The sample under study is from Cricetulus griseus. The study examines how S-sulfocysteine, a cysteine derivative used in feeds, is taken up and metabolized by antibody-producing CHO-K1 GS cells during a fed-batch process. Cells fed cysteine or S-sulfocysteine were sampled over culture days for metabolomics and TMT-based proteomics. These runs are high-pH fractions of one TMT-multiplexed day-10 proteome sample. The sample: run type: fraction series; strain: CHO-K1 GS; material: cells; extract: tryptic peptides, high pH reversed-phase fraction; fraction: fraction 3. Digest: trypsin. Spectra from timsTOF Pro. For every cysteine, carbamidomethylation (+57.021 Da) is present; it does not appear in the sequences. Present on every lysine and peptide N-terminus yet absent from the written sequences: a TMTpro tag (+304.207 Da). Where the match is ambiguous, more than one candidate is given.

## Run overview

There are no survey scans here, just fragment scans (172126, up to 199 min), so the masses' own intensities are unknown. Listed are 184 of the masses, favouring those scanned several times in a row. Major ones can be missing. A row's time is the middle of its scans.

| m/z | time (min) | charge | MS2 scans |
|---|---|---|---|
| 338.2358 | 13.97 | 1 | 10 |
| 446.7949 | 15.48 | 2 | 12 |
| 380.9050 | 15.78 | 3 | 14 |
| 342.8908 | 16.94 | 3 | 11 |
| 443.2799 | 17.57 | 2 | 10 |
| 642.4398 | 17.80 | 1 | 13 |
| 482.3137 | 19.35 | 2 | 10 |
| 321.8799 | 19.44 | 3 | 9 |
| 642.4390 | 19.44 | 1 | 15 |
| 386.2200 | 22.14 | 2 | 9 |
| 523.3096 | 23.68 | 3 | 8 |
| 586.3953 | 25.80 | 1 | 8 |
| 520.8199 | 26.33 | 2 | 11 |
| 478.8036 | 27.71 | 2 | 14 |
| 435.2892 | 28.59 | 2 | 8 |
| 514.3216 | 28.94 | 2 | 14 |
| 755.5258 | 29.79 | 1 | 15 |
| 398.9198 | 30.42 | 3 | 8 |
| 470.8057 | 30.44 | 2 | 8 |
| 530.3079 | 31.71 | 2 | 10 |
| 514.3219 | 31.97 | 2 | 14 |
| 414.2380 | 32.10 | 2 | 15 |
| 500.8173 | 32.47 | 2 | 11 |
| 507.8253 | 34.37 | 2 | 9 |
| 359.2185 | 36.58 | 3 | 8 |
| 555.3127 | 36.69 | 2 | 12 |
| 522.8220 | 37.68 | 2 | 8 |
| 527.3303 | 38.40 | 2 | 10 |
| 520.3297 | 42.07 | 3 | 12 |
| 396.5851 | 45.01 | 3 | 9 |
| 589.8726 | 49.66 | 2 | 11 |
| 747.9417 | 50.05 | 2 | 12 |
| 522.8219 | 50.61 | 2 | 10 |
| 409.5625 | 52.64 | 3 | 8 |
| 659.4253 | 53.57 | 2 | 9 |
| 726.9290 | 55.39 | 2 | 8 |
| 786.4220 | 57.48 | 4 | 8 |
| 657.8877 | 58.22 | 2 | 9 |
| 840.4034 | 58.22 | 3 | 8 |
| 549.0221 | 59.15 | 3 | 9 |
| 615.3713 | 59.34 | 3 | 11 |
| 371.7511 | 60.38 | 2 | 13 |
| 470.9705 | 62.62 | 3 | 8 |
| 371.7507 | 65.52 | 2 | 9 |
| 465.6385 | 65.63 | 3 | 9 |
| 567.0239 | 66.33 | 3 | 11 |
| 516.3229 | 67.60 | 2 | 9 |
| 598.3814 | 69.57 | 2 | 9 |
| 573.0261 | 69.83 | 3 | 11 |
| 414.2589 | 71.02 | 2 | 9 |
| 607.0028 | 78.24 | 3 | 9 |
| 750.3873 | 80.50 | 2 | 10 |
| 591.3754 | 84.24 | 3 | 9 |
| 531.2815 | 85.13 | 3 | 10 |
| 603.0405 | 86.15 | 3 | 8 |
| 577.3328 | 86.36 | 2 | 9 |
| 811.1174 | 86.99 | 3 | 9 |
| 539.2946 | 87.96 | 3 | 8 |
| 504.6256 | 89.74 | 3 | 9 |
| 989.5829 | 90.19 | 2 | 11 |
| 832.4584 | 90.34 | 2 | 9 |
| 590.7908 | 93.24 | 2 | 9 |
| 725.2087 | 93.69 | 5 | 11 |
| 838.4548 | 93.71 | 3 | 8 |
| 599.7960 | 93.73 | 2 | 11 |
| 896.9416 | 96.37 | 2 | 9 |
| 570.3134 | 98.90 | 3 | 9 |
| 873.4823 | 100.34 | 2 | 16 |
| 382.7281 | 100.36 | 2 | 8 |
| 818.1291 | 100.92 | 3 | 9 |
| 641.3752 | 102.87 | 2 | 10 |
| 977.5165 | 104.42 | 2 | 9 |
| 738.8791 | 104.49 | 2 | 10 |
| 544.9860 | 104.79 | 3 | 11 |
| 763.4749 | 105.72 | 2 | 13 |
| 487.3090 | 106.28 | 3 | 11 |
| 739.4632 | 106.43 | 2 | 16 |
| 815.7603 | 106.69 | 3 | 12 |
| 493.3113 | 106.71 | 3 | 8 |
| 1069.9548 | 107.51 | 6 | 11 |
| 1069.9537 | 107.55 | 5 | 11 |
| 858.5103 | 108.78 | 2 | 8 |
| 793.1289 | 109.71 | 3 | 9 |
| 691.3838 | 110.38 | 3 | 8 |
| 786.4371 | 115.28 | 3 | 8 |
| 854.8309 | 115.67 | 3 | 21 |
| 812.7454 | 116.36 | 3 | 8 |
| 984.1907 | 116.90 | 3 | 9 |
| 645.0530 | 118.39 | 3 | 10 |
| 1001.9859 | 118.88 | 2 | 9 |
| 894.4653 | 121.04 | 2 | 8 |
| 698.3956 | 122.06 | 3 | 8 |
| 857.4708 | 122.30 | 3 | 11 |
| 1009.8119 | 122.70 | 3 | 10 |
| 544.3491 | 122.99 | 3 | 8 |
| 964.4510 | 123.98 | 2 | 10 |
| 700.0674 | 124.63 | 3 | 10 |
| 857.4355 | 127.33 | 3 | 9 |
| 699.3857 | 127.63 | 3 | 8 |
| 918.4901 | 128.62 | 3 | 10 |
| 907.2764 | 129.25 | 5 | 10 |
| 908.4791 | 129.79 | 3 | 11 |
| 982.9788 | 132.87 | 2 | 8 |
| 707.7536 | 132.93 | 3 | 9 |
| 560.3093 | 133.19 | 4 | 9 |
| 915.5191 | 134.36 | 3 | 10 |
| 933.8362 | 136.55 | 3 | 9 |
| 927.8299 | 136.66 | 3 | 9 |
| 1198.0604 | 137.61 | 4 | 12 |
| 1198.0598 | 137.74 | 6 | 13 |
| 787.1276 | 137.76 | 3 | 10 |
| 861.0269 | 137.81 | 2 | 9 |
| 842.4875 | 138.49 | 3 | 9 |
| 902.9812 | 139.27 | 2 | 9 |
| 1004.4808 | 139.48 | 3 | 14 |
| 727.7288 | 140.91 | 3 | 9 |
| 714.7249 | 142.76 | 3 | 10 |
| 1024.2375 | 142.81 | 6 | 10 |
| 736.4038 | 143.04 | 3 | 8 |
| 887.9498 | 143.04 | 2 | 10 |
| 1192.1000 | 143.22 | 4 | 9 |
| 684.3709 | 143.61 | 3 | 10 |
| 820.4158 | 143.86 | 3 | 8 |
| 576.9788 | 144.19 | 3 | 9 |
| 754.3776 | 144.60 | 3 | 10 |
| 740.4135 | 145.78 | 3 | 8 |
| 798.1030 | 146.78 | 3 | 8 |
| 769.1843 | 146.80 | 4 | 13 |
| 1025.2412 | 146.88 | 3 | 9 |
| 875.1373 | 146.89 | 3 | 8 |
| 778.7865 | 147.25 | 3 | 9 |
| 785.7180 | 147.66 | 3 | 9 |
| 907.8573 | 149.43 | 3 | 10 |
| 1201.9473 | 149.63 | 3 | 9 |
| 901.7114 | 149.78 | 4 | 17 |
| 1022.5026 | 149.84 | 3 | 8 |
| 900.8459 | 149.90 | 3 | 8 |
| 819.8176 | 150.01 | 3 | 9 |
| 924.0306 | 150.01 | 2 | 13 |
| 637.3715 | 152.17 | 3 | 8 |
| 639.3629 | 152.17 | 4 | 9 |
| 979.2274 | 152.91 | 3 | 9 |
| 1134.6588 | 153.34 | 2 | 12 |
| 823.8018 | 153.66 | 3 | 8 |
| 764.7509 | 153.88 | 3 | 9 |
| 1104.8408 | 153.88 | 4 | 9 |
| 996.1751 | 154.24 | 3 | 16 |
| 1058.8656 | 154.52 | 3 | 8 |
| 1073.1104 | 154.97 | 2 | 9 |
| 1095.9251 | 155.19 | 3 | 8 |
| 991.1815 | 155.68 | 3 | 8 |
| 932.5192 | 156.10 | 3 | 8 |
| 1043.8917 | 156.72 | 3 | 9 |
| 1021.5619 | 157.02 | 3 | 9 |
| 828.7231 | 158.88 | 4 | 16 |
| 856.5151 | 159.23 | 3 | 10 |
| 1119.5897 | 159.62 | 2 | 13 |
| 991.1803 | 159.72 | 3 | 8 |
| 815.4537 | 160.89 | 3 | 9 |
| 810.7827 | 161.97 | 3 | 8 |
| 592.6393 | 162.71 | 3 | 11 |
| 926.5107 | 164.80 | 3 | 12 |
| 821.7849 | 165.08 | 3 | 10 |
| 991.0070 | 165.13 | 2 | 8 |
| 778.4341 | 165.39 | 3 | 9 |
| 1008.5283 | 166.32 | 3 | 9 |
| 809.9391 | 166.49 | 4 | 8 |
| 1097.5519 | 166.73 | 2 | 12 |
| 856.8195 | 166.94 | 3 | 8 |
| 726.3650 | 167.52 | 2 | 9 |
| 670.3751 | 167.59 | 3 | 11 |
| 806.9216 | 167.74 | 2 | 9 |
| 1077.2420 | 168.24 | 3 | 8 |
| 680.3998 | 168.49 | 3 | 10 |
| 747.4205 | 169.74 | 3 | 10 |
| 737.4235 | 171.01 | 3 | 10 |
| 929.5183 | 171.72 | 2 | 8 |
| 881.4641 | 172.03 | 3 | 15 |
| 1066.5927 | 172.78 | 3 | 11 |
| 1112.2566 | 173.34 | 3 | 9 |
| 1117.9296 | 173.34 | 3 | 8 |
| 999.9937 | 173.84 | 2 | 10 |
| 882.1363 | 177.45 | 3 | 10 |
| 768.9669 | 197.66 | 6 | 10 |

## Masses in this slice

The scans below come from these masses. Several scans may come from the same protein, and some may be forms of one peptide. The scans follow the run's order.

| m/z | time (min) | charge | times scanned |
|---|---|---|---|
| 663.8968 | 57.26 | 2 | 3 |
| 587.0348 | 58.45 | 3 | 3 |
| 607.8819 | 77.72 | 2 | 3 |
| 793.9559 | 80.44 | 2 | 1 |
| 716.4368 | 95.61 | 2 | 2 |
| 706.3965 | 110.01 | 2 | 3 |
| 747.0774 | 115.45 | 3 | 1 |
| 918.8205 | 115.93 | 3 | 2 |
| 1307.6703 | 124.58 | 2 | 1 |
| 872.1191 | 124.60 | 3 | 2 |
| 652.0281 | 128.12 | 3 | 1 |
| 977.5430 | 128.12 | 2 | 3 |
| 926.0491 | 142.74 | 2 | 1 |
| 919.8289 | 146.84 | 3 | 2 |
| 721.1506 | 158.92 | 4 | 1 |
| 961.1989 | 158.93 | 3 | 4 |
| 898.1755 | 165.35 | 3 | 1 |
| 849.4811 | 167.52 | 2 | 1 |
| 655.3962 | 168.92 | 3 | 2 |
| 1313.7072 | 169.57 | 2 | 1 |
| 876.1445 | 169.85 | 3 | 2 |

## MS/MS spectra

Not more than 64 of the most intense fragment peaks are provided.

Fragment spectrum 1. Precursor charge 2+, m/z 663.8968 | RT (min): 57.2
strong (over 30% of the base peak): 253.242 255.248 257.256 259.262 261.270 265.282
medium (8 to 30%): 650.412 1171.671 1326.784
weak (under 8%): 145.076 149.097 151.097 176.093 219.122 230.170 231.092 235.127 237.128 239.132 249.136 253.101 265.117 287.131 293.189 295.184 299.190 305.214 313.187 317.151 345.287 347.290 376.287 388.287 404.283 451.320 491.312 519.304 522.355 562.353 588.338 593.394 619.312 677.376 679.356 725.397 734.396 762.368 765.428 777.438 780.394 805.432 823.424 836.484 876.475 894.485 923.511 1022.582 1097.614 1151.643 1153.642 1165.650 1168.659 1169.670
Candidate: VSADGAAK
Confidence: strong
Next best: none found
Annotation: intact tag 305.214; a1 376.287; b1 404.283; y1 451.320; b2 491.312; y2 522.355; b3 562.353; y3 593.394; y4 650.412; b4 677.376; b5 734.396; y5 765.428; a6 777.438; b6 805.432; y6 836.484; b7 876.475; y7 923.511; parent 1326.784

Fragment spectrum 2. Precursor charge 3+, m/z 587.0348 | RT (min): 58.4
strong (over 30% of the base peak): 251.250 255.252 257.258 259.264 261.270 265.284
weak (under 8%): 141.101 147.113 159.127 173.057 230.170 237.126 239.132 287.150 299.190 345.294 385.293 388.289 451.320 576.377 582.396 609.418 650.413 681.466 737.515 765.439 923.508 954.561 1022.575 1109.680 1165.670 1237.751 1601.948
Compared with scan 1, this peptide measures about 432.30 Da heavier. The peaks in common include scan 1's y1, y4, y5 and y7. Shifted by that mass: that scan's b4 to 1109.680 (b5 here).
Candidate: KVSADGAAK
Confidence: strong
Next best: none found
Annotation: y1 451.320; y4 650.413; b1 737.515; y5 765.439; y7 923.508; y8 1022.575; b5 1109.680

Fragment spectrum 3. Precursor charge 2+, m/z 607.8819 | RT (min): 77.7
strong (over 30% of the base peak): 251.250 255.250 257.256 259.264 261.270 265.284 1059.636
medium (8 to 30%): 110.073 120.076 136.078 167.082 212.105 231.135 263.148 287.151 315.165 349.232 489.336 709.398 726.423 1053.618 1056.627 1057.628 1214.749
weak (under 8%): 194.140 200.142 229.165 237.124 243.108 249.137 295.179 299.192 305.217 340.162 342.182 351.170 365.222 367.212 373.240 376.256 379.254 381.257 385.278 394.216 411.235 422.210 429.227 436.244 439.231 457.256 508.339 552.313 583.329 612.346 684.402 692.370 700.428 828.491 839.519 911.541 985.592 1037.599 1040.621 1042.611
Candidate: AIPNQVIR
Confidence: strong
Next best: none found
Annotation: intact tag 305.217; b1 376.256; b2 489.336; y5-17 612.346; b4 700.428; y6-17 709.398; y6 726.423; b5 828.491; y7 839.519; parent 1214.749

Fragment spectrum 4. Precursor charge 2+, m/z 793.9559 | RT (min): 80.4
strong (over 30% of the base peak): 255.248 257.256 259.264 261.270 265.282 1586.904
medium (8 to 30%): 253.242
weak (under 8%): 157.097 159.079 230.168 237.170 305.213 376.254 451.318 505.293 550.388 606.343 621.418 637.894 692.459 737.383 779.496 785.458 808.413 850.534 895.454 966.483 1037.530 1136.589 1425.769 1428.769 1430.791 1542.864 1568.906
Candidate: AETMASAAVK
Confidence: strong
Next best: none found
Annotation: intact tag 305.213; b1 376.254; y1 451.318; b2 505.293; y2 550.388; b3 606.343; y3 621.418; y4 692.459; b4 737.383; y5 779.496; parent-17^2 785.458; b5 808.413; y6 850.534; b6 895.454; b7 966.483; b8 1037.530; b9 1136.589; parent 1586.904

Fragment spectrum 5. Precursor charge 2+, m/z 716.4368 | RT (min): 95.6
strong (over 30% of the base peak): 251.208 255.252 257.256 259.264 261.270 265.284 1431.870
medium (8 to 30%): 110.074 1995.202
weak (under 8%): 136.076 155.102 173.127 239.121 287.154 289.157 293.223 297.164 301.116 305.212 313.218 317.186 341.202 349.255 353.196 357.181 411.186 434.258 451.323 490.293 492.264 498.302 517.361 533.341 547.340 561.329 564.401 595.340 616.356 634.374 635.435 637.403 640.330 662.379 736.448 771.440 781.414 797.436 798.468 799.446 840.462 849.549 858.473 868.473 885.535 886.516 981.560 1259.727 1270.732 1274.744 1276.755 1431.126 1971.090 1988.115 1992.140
Candidate: EISYAIK
Confidence: moderate
Next best: none found
Annotation: imm(Y) 136.076; intact tag 305.212; b1 434.258; y1 451.323; b2 547.340; y2 564.401; b3-18 616.356; b3 634.374; y3 635.435; b4 797.436; b5 868.473; y5 885.535; b6 981.560; parent 1431.870

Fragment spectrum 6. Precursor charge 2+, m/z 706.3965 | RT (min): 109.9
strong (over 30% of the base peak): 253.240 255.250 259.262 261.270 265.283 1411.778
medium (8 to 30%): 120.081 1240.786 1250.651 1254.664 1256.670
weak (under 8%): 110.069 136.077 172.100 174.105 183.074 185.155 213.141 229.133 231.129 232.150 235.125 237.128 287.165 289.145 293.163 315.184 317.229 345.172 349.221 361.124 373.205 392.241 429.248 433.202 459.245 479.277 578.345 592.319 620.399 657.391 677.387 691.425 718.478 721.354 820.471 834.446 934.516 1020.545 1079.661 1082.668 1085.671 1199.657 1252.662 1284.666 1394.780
Candidate: SSVLENFVGR
Confidence: strong
Next best: none found
Annotation: imm(F) 120.081; b1 392.241; b2 479.277; b3 578.345; y5 592.319; b4 691.425; y6 721.354; b5 820.471; y7 834.446; b6 934.516; y9 1020.545; parent 1411.778

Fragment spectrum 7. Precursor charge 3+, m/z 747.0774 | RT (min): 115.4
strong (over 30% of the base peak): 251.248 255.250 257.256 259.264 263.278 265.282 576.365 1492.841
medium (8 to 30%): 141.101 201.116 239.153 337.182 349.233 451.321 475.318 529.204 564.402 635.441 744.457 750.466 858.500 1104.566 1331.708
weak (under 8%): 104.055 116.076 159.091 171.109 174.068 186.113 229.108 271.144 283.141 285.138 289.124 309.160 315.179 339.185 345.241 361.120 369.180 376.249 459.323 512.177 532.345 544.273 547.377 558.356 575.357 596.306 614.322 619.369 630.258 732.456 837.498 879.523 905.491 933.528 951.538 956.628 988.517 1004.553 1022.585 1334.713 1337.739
Candidate: AVTPANMDLANSDALK
Confidence: very strong
Next best: none found
Annotation: imm(M) 104.055; internal-PAN 283.141; b1 376.249; y1 451.321; b2 475.318; internal-PANMD 529.204; y2-17 547.377; b3-18 558.356; y2 564.402; b3 576.365; y3 635.441; y4-18 732.456; b5 744.457; y4 750.466; y5 837.498; b6 858.500; y6-18 933.528; y6 951.538; y7 1022.585; b8 1104.566

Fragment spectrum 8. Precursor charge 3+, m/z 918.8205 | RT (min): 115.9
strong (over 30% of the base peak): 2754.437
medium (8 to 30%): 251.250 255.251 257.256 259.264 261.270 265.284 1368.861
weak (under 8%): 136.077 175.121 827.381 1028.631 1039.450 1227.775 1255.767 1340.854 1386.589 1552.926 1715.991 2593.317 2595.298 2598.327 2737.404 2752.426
Candidate: KYQLNLPSYPDTECVYR
Confidence: strong
Next best: none found
Annotation: imm(Y) 136.077; y1 175.121; y6 827.381; b3 1028.631; y8 1039.450; a5 1227.775; b5 1255.767; a6 1340.854; b6 1368.861; y11 1386.589; b8 1552.926; b9 1715.991; parent 2754.437

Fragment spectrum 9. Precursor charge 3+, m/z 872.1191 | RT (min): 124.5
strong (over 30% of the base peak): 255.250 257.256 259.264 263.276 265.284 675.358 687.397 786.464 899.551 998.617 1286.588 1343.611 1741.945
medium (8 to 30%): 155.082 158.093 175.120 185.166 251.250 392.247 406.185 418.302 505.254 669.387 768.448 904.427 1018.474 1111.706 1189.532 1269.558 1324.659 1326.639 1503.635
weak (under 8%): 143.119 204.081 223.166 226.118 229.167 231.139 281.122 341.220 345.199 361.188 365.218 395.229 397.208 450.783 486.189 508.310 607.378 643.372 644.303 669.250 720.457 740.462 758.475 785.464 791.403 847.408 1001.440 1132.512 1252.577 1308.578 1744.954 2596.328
Candidate: SPPTVLVICGPGNNGGDGLVCAR
Confidence: very strong
Next best: none found
Annotation: internal-GP 155.082; y1-17 158.093; y1 175.120; b1 392.247; internal-PPTV 395.229; y3 406.185; y4 505.254; internal-PPTVL 508.310; internal-PPTVLV 607.378; b4-18 669.387; y6 675.358; b4 687.397; a5 758.475; b5-18 768.448; b5 786.464; y8 847.408; b6 899.551; y9 904.427; b7 998.617; y10-17 1001.440; y10 1018.474; b8 1111.706; y11 1132.512; y12 1189.532; y13-17 1269.558; y13 1286.588; y14 1343.611; y15 1503.635

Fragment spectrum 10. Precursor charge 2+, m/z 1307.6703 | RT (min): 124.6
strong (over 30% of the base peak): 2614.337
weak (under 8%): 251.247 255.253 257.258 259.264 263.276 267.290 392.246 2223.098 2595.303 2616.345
Candidate: SPPTVLVICGPGNNGGDGLVCAR
Confidence: weak
Next best: none found
Annotation: b1 392.246; y22 2223.098; parent 2614.337

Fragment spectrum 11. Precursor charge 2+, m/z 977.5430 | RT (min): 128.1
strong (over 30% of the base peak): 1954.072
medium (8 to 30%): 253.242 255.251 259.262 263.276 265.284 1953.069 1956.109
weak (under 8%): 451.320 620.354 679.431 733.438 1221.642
Candidate: SIDIPSGWDVEK
Confidence: strong
Next best: none found
Annotation: y1 451.320; b3 620.354; y3 679.431; b4 733.438; y8 1221.642; parent 1954.072

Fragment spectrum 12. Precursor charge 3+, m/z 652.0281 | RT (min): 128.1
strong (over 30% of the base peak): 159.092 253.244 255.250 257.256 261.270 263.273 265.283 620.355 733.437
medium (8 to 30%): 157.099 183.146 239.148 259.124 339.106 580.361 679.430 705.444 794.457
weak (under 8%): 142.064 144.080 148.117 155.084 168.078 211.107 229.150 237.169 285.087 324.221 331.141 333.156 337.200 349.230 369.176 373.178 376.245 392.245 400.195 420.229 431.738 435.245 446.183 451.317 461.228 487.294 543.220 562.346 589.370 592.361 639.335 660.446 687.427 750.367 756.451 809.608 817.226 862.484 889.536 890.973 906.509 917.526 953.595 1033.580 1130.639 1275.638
Same neutral mass as scan 11, in a different charge state and at about the same time. The peaks in common include that scan's b3, b4, y1 and y3.
Candidate: SIDIPSGWDVEK
Confidence: very strong
Next best: none found
Annotation: imm(W) 159.092; internal-SGW 331.141; b1 392.245; y1 451.317; internal-PSGWD 543.220; y2-18 562.346; y2 580.361; a3 592.361; b3 620.355; y3 679.430; a4 705.444; b4 733.437; y4 794.457; b6 917.526; b9 1275.638

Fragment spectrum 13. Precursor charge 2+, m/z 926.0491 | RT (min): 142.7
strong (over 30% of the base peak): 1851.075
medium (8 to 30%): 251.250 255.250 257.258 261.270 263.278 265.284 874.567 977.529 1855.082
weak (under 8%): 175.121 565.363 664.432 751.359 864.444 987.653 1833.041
Candidate: GMEELIPLVNK
Confidence: strong
Next best: none found
Annotation: y2 565.363; y3 664.432; b4 751.359; b5 864.444; y5 874.567; b6 977.529; y6 987.653

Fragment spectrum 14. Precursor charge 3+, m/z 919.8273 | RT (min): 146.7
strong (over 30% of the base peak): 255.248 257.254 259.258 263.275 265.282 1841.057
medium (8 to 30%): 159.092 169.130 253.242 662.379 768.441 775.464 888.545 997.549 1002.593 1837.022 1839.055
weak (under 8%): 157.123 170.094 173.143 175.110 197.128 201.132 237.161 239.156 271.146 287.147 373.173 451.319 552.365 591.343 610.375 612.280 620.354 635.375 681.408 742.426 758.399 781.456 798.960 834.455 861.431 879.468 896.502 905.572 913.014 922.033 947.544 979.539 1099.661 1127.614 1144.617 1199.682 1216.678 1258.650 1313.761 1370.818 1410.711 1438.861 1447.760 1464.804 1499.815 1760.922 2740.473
Candidate: TQQLLNPVDWNFTQSETK
Confidence: very strong
Next best: none found
Annotation: imm(W) 159.092; y1 451.319; y2 552.365; internal-PVDWN 612.280; b3 662.379; y3 681.408; y4 768.441; b4 775.464; y5-17 879.468; b5 888.545; y5 896.502; y6-18 979.539; y6 997.549; b6 1002.593; y7 1144.617; y8 1258.650; b10 1499.815; b12 1760.922

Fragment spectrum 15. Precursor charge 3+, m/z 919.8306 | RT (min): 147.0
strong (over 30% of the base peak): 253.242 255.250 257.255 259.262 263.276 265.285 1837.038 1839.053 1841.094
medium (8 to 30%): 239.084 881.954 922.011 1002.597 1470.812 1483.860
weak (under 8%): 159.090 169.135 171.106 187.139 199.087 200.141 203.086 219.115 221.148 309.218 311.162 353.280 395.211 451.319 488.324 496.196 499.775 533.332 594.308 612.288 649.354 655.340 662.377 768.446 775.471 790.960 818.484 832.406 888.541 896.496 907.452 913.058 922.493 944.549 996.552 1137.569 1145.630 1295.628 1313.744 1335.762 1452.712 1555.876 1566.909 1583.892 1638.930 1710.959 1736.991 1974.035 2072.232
Same precursor as scan 14 and at about the same time. The peaks in common include that scan's b3, b4, b5, b6, y1, y4 and y5.
Candidate: TQQLLNPVDWNFTQSETK
Confidence: strong
Next best: none found
Annotation: imm(W) 159.090; y1 451.319; b3 662.377; y4 768.446; b4 775.471; b5 888.541; y5 896.496; b6 1002.597; b9 1313.744

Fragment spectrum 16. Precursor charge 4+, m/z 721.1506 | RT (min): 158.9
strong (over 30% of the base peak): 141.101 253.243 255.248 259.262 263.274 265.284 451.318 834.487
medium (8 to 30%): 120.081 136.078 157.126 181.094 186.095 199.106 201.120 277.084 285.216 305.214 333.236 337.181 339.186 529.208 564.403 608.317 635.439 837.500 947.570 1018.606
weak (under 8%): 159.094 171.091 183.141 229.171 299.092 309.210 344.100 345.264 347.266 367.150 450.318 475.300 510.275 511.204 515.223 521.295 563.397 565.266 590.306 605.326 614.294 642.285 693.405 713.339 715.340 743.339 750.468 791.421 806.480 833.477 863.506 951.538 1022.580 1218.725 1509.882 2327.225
Compared with scan 7, the neutral mass is about 642.36 Da heavier. Shared peaks include that scan's y1, y2, y3, y4, y5, y6 and y7. Moved by the same mass: that scan's b1 to 1018.606 (b7 here), b3 to 1218.725 (b9 here).
Candidate: ESSLILAVTPANMDLANSDALK
Confidence: very strong
Next best: none found
Annotation: intact tag 305.214; y1 451.318; internal-PANMD 529.208; y2 564.403; b3-18 590.306; b3 608.317; y3 635.439; y4 750.468; b5 834.487; y5 837.500; b6 947.570; y6 951.538; b7 1018.606; y7 1022.580; b9 1218.725

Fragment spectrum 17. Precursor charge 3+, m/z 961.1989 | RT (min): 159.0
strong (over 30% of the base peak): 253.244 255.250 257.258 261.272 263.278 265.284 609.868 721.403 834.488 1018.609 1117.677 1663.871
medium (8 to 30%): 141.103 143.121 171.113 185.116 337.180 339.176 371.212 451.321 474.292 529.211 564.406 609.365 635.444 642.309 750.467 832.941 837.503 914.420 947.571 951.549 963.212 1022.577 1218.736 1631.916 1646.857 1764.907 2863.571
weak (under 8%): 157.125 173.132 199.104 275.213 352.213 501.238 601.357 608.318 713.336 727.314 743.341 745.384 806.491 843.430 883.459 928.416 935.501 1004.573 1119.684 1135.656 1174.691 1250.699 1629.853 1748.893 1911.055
Same neutral mass as scan 16, in a different charge state and at about the same time. Recurring here: scan 16's b9, y1, y2, y3, y4, y5, y6 and y7.
Candidate: ESSLILAVTPANMDLANSDALK
Confidence: very strong
Next best: none found
Annotation: internal-AV 171.113; y1 451.321; y2 564.406; b3 608.318; y3 635.444; b4 721.403; y4 750.467; a5 806.491; b5 834.488; y5 837.503; b6 947.571; y6 951.549; y7-18 1004.573; b7 1018.609; y7 1022.577; b8 1117.677; y8 1135.656; b9 1218.736; y9 1250.699; b13 1631.916; y13-17 1646.857; y13 1663.871; y14 1764.907

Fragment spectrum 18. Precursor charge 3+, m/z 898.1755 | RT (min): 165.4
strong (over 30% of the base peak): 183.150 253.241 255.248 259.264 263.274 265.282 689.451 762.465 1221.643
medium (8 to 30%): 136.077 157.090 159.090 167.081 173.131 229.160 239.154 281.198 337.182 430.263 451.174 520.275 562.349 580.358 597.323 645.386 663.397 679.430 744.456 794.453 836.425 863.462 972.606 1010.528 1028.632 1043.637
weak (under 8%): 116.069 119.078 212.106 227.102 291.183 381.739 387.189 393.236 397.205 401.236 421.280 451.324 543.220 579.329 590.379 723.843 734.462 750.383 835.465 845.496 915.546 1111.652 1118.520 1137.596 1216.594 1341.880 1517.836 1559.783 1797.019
Compared with scan 11, the neutral mass is about 738.43 Da heavier. The peaks in common include that scan's y1, y3 and y8.
Candidate: SGLTVPIASIDIPSGWDVEK
Confidence: very strong
Next best: none found
Annotation: imm(W) 159.090; internal-ASID 387.189; y1 451.324; internal-PSGWD 543.220; b3 562.349; y2 580.358; internal-PIASID 597.323; b4-18 645.386; b4 663.397; y3 679.430; b5-18 744.456; b5 762.465; y4 794.453; b7 972.606; b8 1043.637; y8 1221.643

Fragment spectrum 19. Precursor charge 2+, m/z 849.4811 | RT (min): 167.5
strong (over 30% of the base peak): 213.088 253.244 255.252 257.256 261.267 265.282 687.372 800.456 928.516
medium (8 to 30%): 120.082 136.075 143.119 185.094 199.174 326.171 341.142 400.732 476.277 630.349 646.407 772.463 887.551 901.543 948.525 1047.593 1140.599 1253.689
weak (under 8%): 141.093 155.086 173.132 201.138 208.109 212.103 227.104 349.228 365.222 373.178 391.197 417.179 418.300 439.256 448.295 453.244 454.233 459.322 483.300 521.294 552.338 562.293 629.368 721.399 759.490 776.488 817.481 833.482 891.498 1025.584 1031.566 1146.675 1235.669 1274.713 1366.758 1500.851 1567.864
Candidate: GNPGGIQPDLLISL
Confidence: strong
Next best: none found
Annotation: internal-PGG 212.103; internal-PDL 326.171; internal-QPD 341.142; internal-PDLL 439.256; internal-PGGIQ 453.244; b2 476.277; internal-PDLLI 552.338; b4 630.349; b5 687.372; a6 772.463; b6 800.456; b7 928.516; b9 1140.599; b10-18 1235.669; b10 1253.689; b11 1366.758

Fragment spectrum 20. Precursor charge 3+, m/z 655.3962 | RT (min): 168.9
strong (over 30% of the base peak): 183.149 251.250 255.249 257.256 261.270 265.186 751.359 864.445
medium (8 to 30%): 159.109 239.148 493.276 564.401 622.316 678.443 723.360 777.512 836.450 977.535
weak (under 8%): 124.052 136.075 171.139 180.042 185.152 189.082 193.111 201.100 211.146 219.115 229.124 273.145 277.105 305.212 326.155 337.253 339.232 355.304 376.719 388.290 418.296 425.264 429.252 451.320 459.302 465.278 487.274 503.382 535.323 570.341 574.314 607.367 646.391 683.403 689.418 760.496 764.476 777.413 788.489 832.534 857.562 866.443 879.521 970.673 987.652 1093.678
Compared with scan 13, this peptide measures about 113.08 Da heavier. Shared peaks include scan 13's b4, b5 and b6. Moved by the same mass: that scan's y2 to 678.443 (y3 here), y3 to 777.512 (y4 here), y5 to 987.652 (y6 here).
Candidate: GMEELIPLVNKL
Confidence: very strong
Next best: none found
Annotation: intact tag 305.212; a2 465.278; b2 493.276; y2 564.401; b3 622.316; y3 678.443; a4 723.360; b4 751.359; y4-17 760.496; y4 777.512; a5 836.450; b5 864.445; b6 977.535; y6 987.652

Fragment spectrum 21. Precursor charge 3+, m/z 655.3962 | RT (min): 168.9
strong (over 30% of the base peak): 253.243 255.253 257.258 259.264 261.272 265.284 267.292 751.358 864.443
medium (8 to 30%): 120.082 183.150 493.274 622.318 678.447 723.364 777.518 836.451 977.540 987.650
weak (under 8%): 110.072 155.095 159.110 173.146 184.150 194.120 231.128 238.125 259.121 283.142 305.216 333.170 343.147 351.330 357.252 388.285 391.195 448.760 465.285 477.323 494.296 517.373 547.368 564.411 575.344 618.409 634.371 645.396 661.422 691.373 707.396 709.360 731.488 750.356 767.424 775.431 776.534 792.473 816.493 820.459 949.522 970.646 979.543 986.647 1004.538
The same precursor as scan 20 and at about the same time. Shared peaks include that scan's b3, b4, b5, b6, y2, y3, y4 and y6.
Candidate: GMEELIPLVNKL
Confidence: very strong
Next best: none found
Annotation: intact tag 305.216; a2 465.285; b2 493.274; y2-17 547.368; y2 564.411; b3 622.318; y3-17 661.422; y3 678.447; a4 723.364; b4 751.358; y4 777.518; a5 836.451; b5 864.443; b6 977.540; y6 987.650

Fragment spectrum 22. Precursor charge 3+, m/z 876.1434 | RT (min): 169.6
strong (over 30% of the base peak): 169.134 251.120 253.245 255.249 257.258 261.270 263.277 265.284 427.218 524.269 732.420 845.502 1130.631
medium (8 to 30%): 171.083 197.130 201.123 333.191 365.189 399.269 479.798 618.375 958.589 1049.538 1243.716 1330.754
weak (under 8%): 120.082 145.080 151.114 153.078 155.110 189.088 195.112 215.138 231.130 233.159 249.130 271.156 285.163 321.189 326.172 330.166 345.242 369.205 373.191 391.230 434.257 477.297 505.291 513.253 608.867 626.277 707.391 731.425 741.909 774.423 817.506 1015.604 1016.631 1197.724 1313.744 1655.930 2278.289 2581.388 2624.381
Candidate: EALNIIGDISTSTVSTPVPPPVD
Confidence: very strong
Next best: none found
Annotation: internal-ST 189.088; internal-PP 195.112; internal-IS 201.123; y3 330.166; internal-PVPP 391.230; y4 427.218; b1 434.257; a2 477.297; b2 505.291; y5 524.269; b3 618.375; b4 732.420; a5 817.506; b5 845.502; b6 958.589; b7 1015.604; b8 1130.631; b9 1243.716; b10 1330.754

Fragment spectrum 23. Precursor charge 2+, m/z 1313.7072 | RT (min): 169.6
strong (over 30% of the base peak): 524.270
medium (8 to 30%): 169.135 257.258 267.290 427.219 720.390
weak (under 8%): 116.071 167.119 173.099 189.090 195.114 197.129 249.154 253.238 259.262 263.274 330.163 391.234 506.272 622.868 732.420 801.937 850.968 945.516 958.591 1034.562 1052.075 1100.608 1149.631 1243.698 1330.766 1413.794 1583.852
Same neutral mass as scan 22, at another charge and at about the same time. Recurring here: that scan's b4, b6, b9, b10, y3, y4 and y5.
Candidate: EALNIIGDISTSTVSTPVPPPVD
Confidence: strong
Next best: none found
Annotation: internal-PP-28 167.119; internal-PV-28 169.135; internal-PP 195.114; internal-PV 197.129; y3 330.163; internal-PVPP 391.234; y4 427.219; y5 524.270; y7 720.390; b4 732.420; b6 958.591; b9 1243.698; b10 1330.766; b11-18 1413.794

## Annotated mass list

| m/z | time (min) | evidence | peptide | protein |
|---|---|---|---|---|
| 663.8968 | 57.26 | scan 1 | VSADGAAK | High mobility group nucleosomal binding domain 1 (A0A8C2LL87) |
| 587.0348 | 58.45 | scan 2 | KVSADGAAK | High mobility group nucleosomal binding domain 1 (A0A8C2LL87) |
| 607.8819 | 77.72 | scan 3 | AIPNQVIR | a variant or close relative of Dnm2 |
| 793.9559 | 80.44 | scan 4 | AETMASAAVK | Naxe |
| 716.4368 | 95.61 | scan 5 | EISYAIK (uncertain) | Dnm2, if the peptide is right |
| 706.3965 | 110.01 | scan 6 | SSVLENFVGR | Dnm2 |
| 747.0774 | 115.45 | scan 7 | AVTPANMDLANSDALK | Dnm2 |
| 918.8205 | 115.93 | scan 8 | KYQLNLPSYPDTECVYR | Naxe |
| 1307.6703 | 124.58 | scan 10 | SPPTVLVICGPGNNGGDGLVCAR (uncertain) | Naxe, if the peptide is right |
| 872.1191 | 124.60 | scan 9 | SPPTVLVICGPGNNGGDGLVCAR | Naxe |
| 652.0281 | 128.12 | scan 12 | SIDIPSGWDVEK | Naxe |
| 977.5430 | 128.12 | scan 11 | SIDIPSGWDVEK | Naxe |
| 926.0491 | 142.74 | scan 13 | GMEELIPLVNK | Dnm2 |
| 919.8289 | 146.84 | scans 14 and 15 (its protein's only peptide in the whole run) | TQQLLNPVDWNFTQSETK | Cln8 (rests on one peptide) |
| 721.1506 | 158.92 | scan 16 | ESSLILAVTPANMDLANSDALK | Dnm2 |
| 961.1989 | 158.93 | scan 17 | ESSLILAVTPANMDLANSDALK | Dnm2 |
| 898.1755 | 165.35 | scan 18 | SGLTVPIASIDIPSGWDVEK | Naxe |
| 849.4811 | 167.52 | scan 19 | GNPGGIQPDLLISL | Naxe |
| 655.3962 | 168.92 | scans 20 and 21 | GMEELIPLVNKL | Dnm2 |
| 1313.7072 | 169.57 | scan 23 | EALNIIGDISTSTVSTPVPPPVD | Dnm2 |
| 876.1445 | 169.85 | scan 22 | EALNIIGDISTSTVSTPVPPPVD | Dnm2 |

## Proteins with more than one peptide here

- Scans 1 and 2: 2 peptides of High mobility group nucleosomal binding domain 1 (LOC100754560, A0A8C2LL87). These scans cover residues 5-13 of its 97 residues.
- Scans 3, 6, 7, 13, 16, 17, 20, 21, 22 and 23: 7 peptides of Dynamin-2 (Dnm2, A0A8C2M8V3) or of its close relatives. Scan 5 may belong here too.
- Scans 4, 8, 9, 11, 12, 18 and 19: 6 peptides of NAD(P)H-hydrate epimerase (Naxe, A0A8C2MZF4). These scans cover residues 43-52, 101-123, 202-235 and 264-280 of its 282 residues. Scan 10 may belong here too.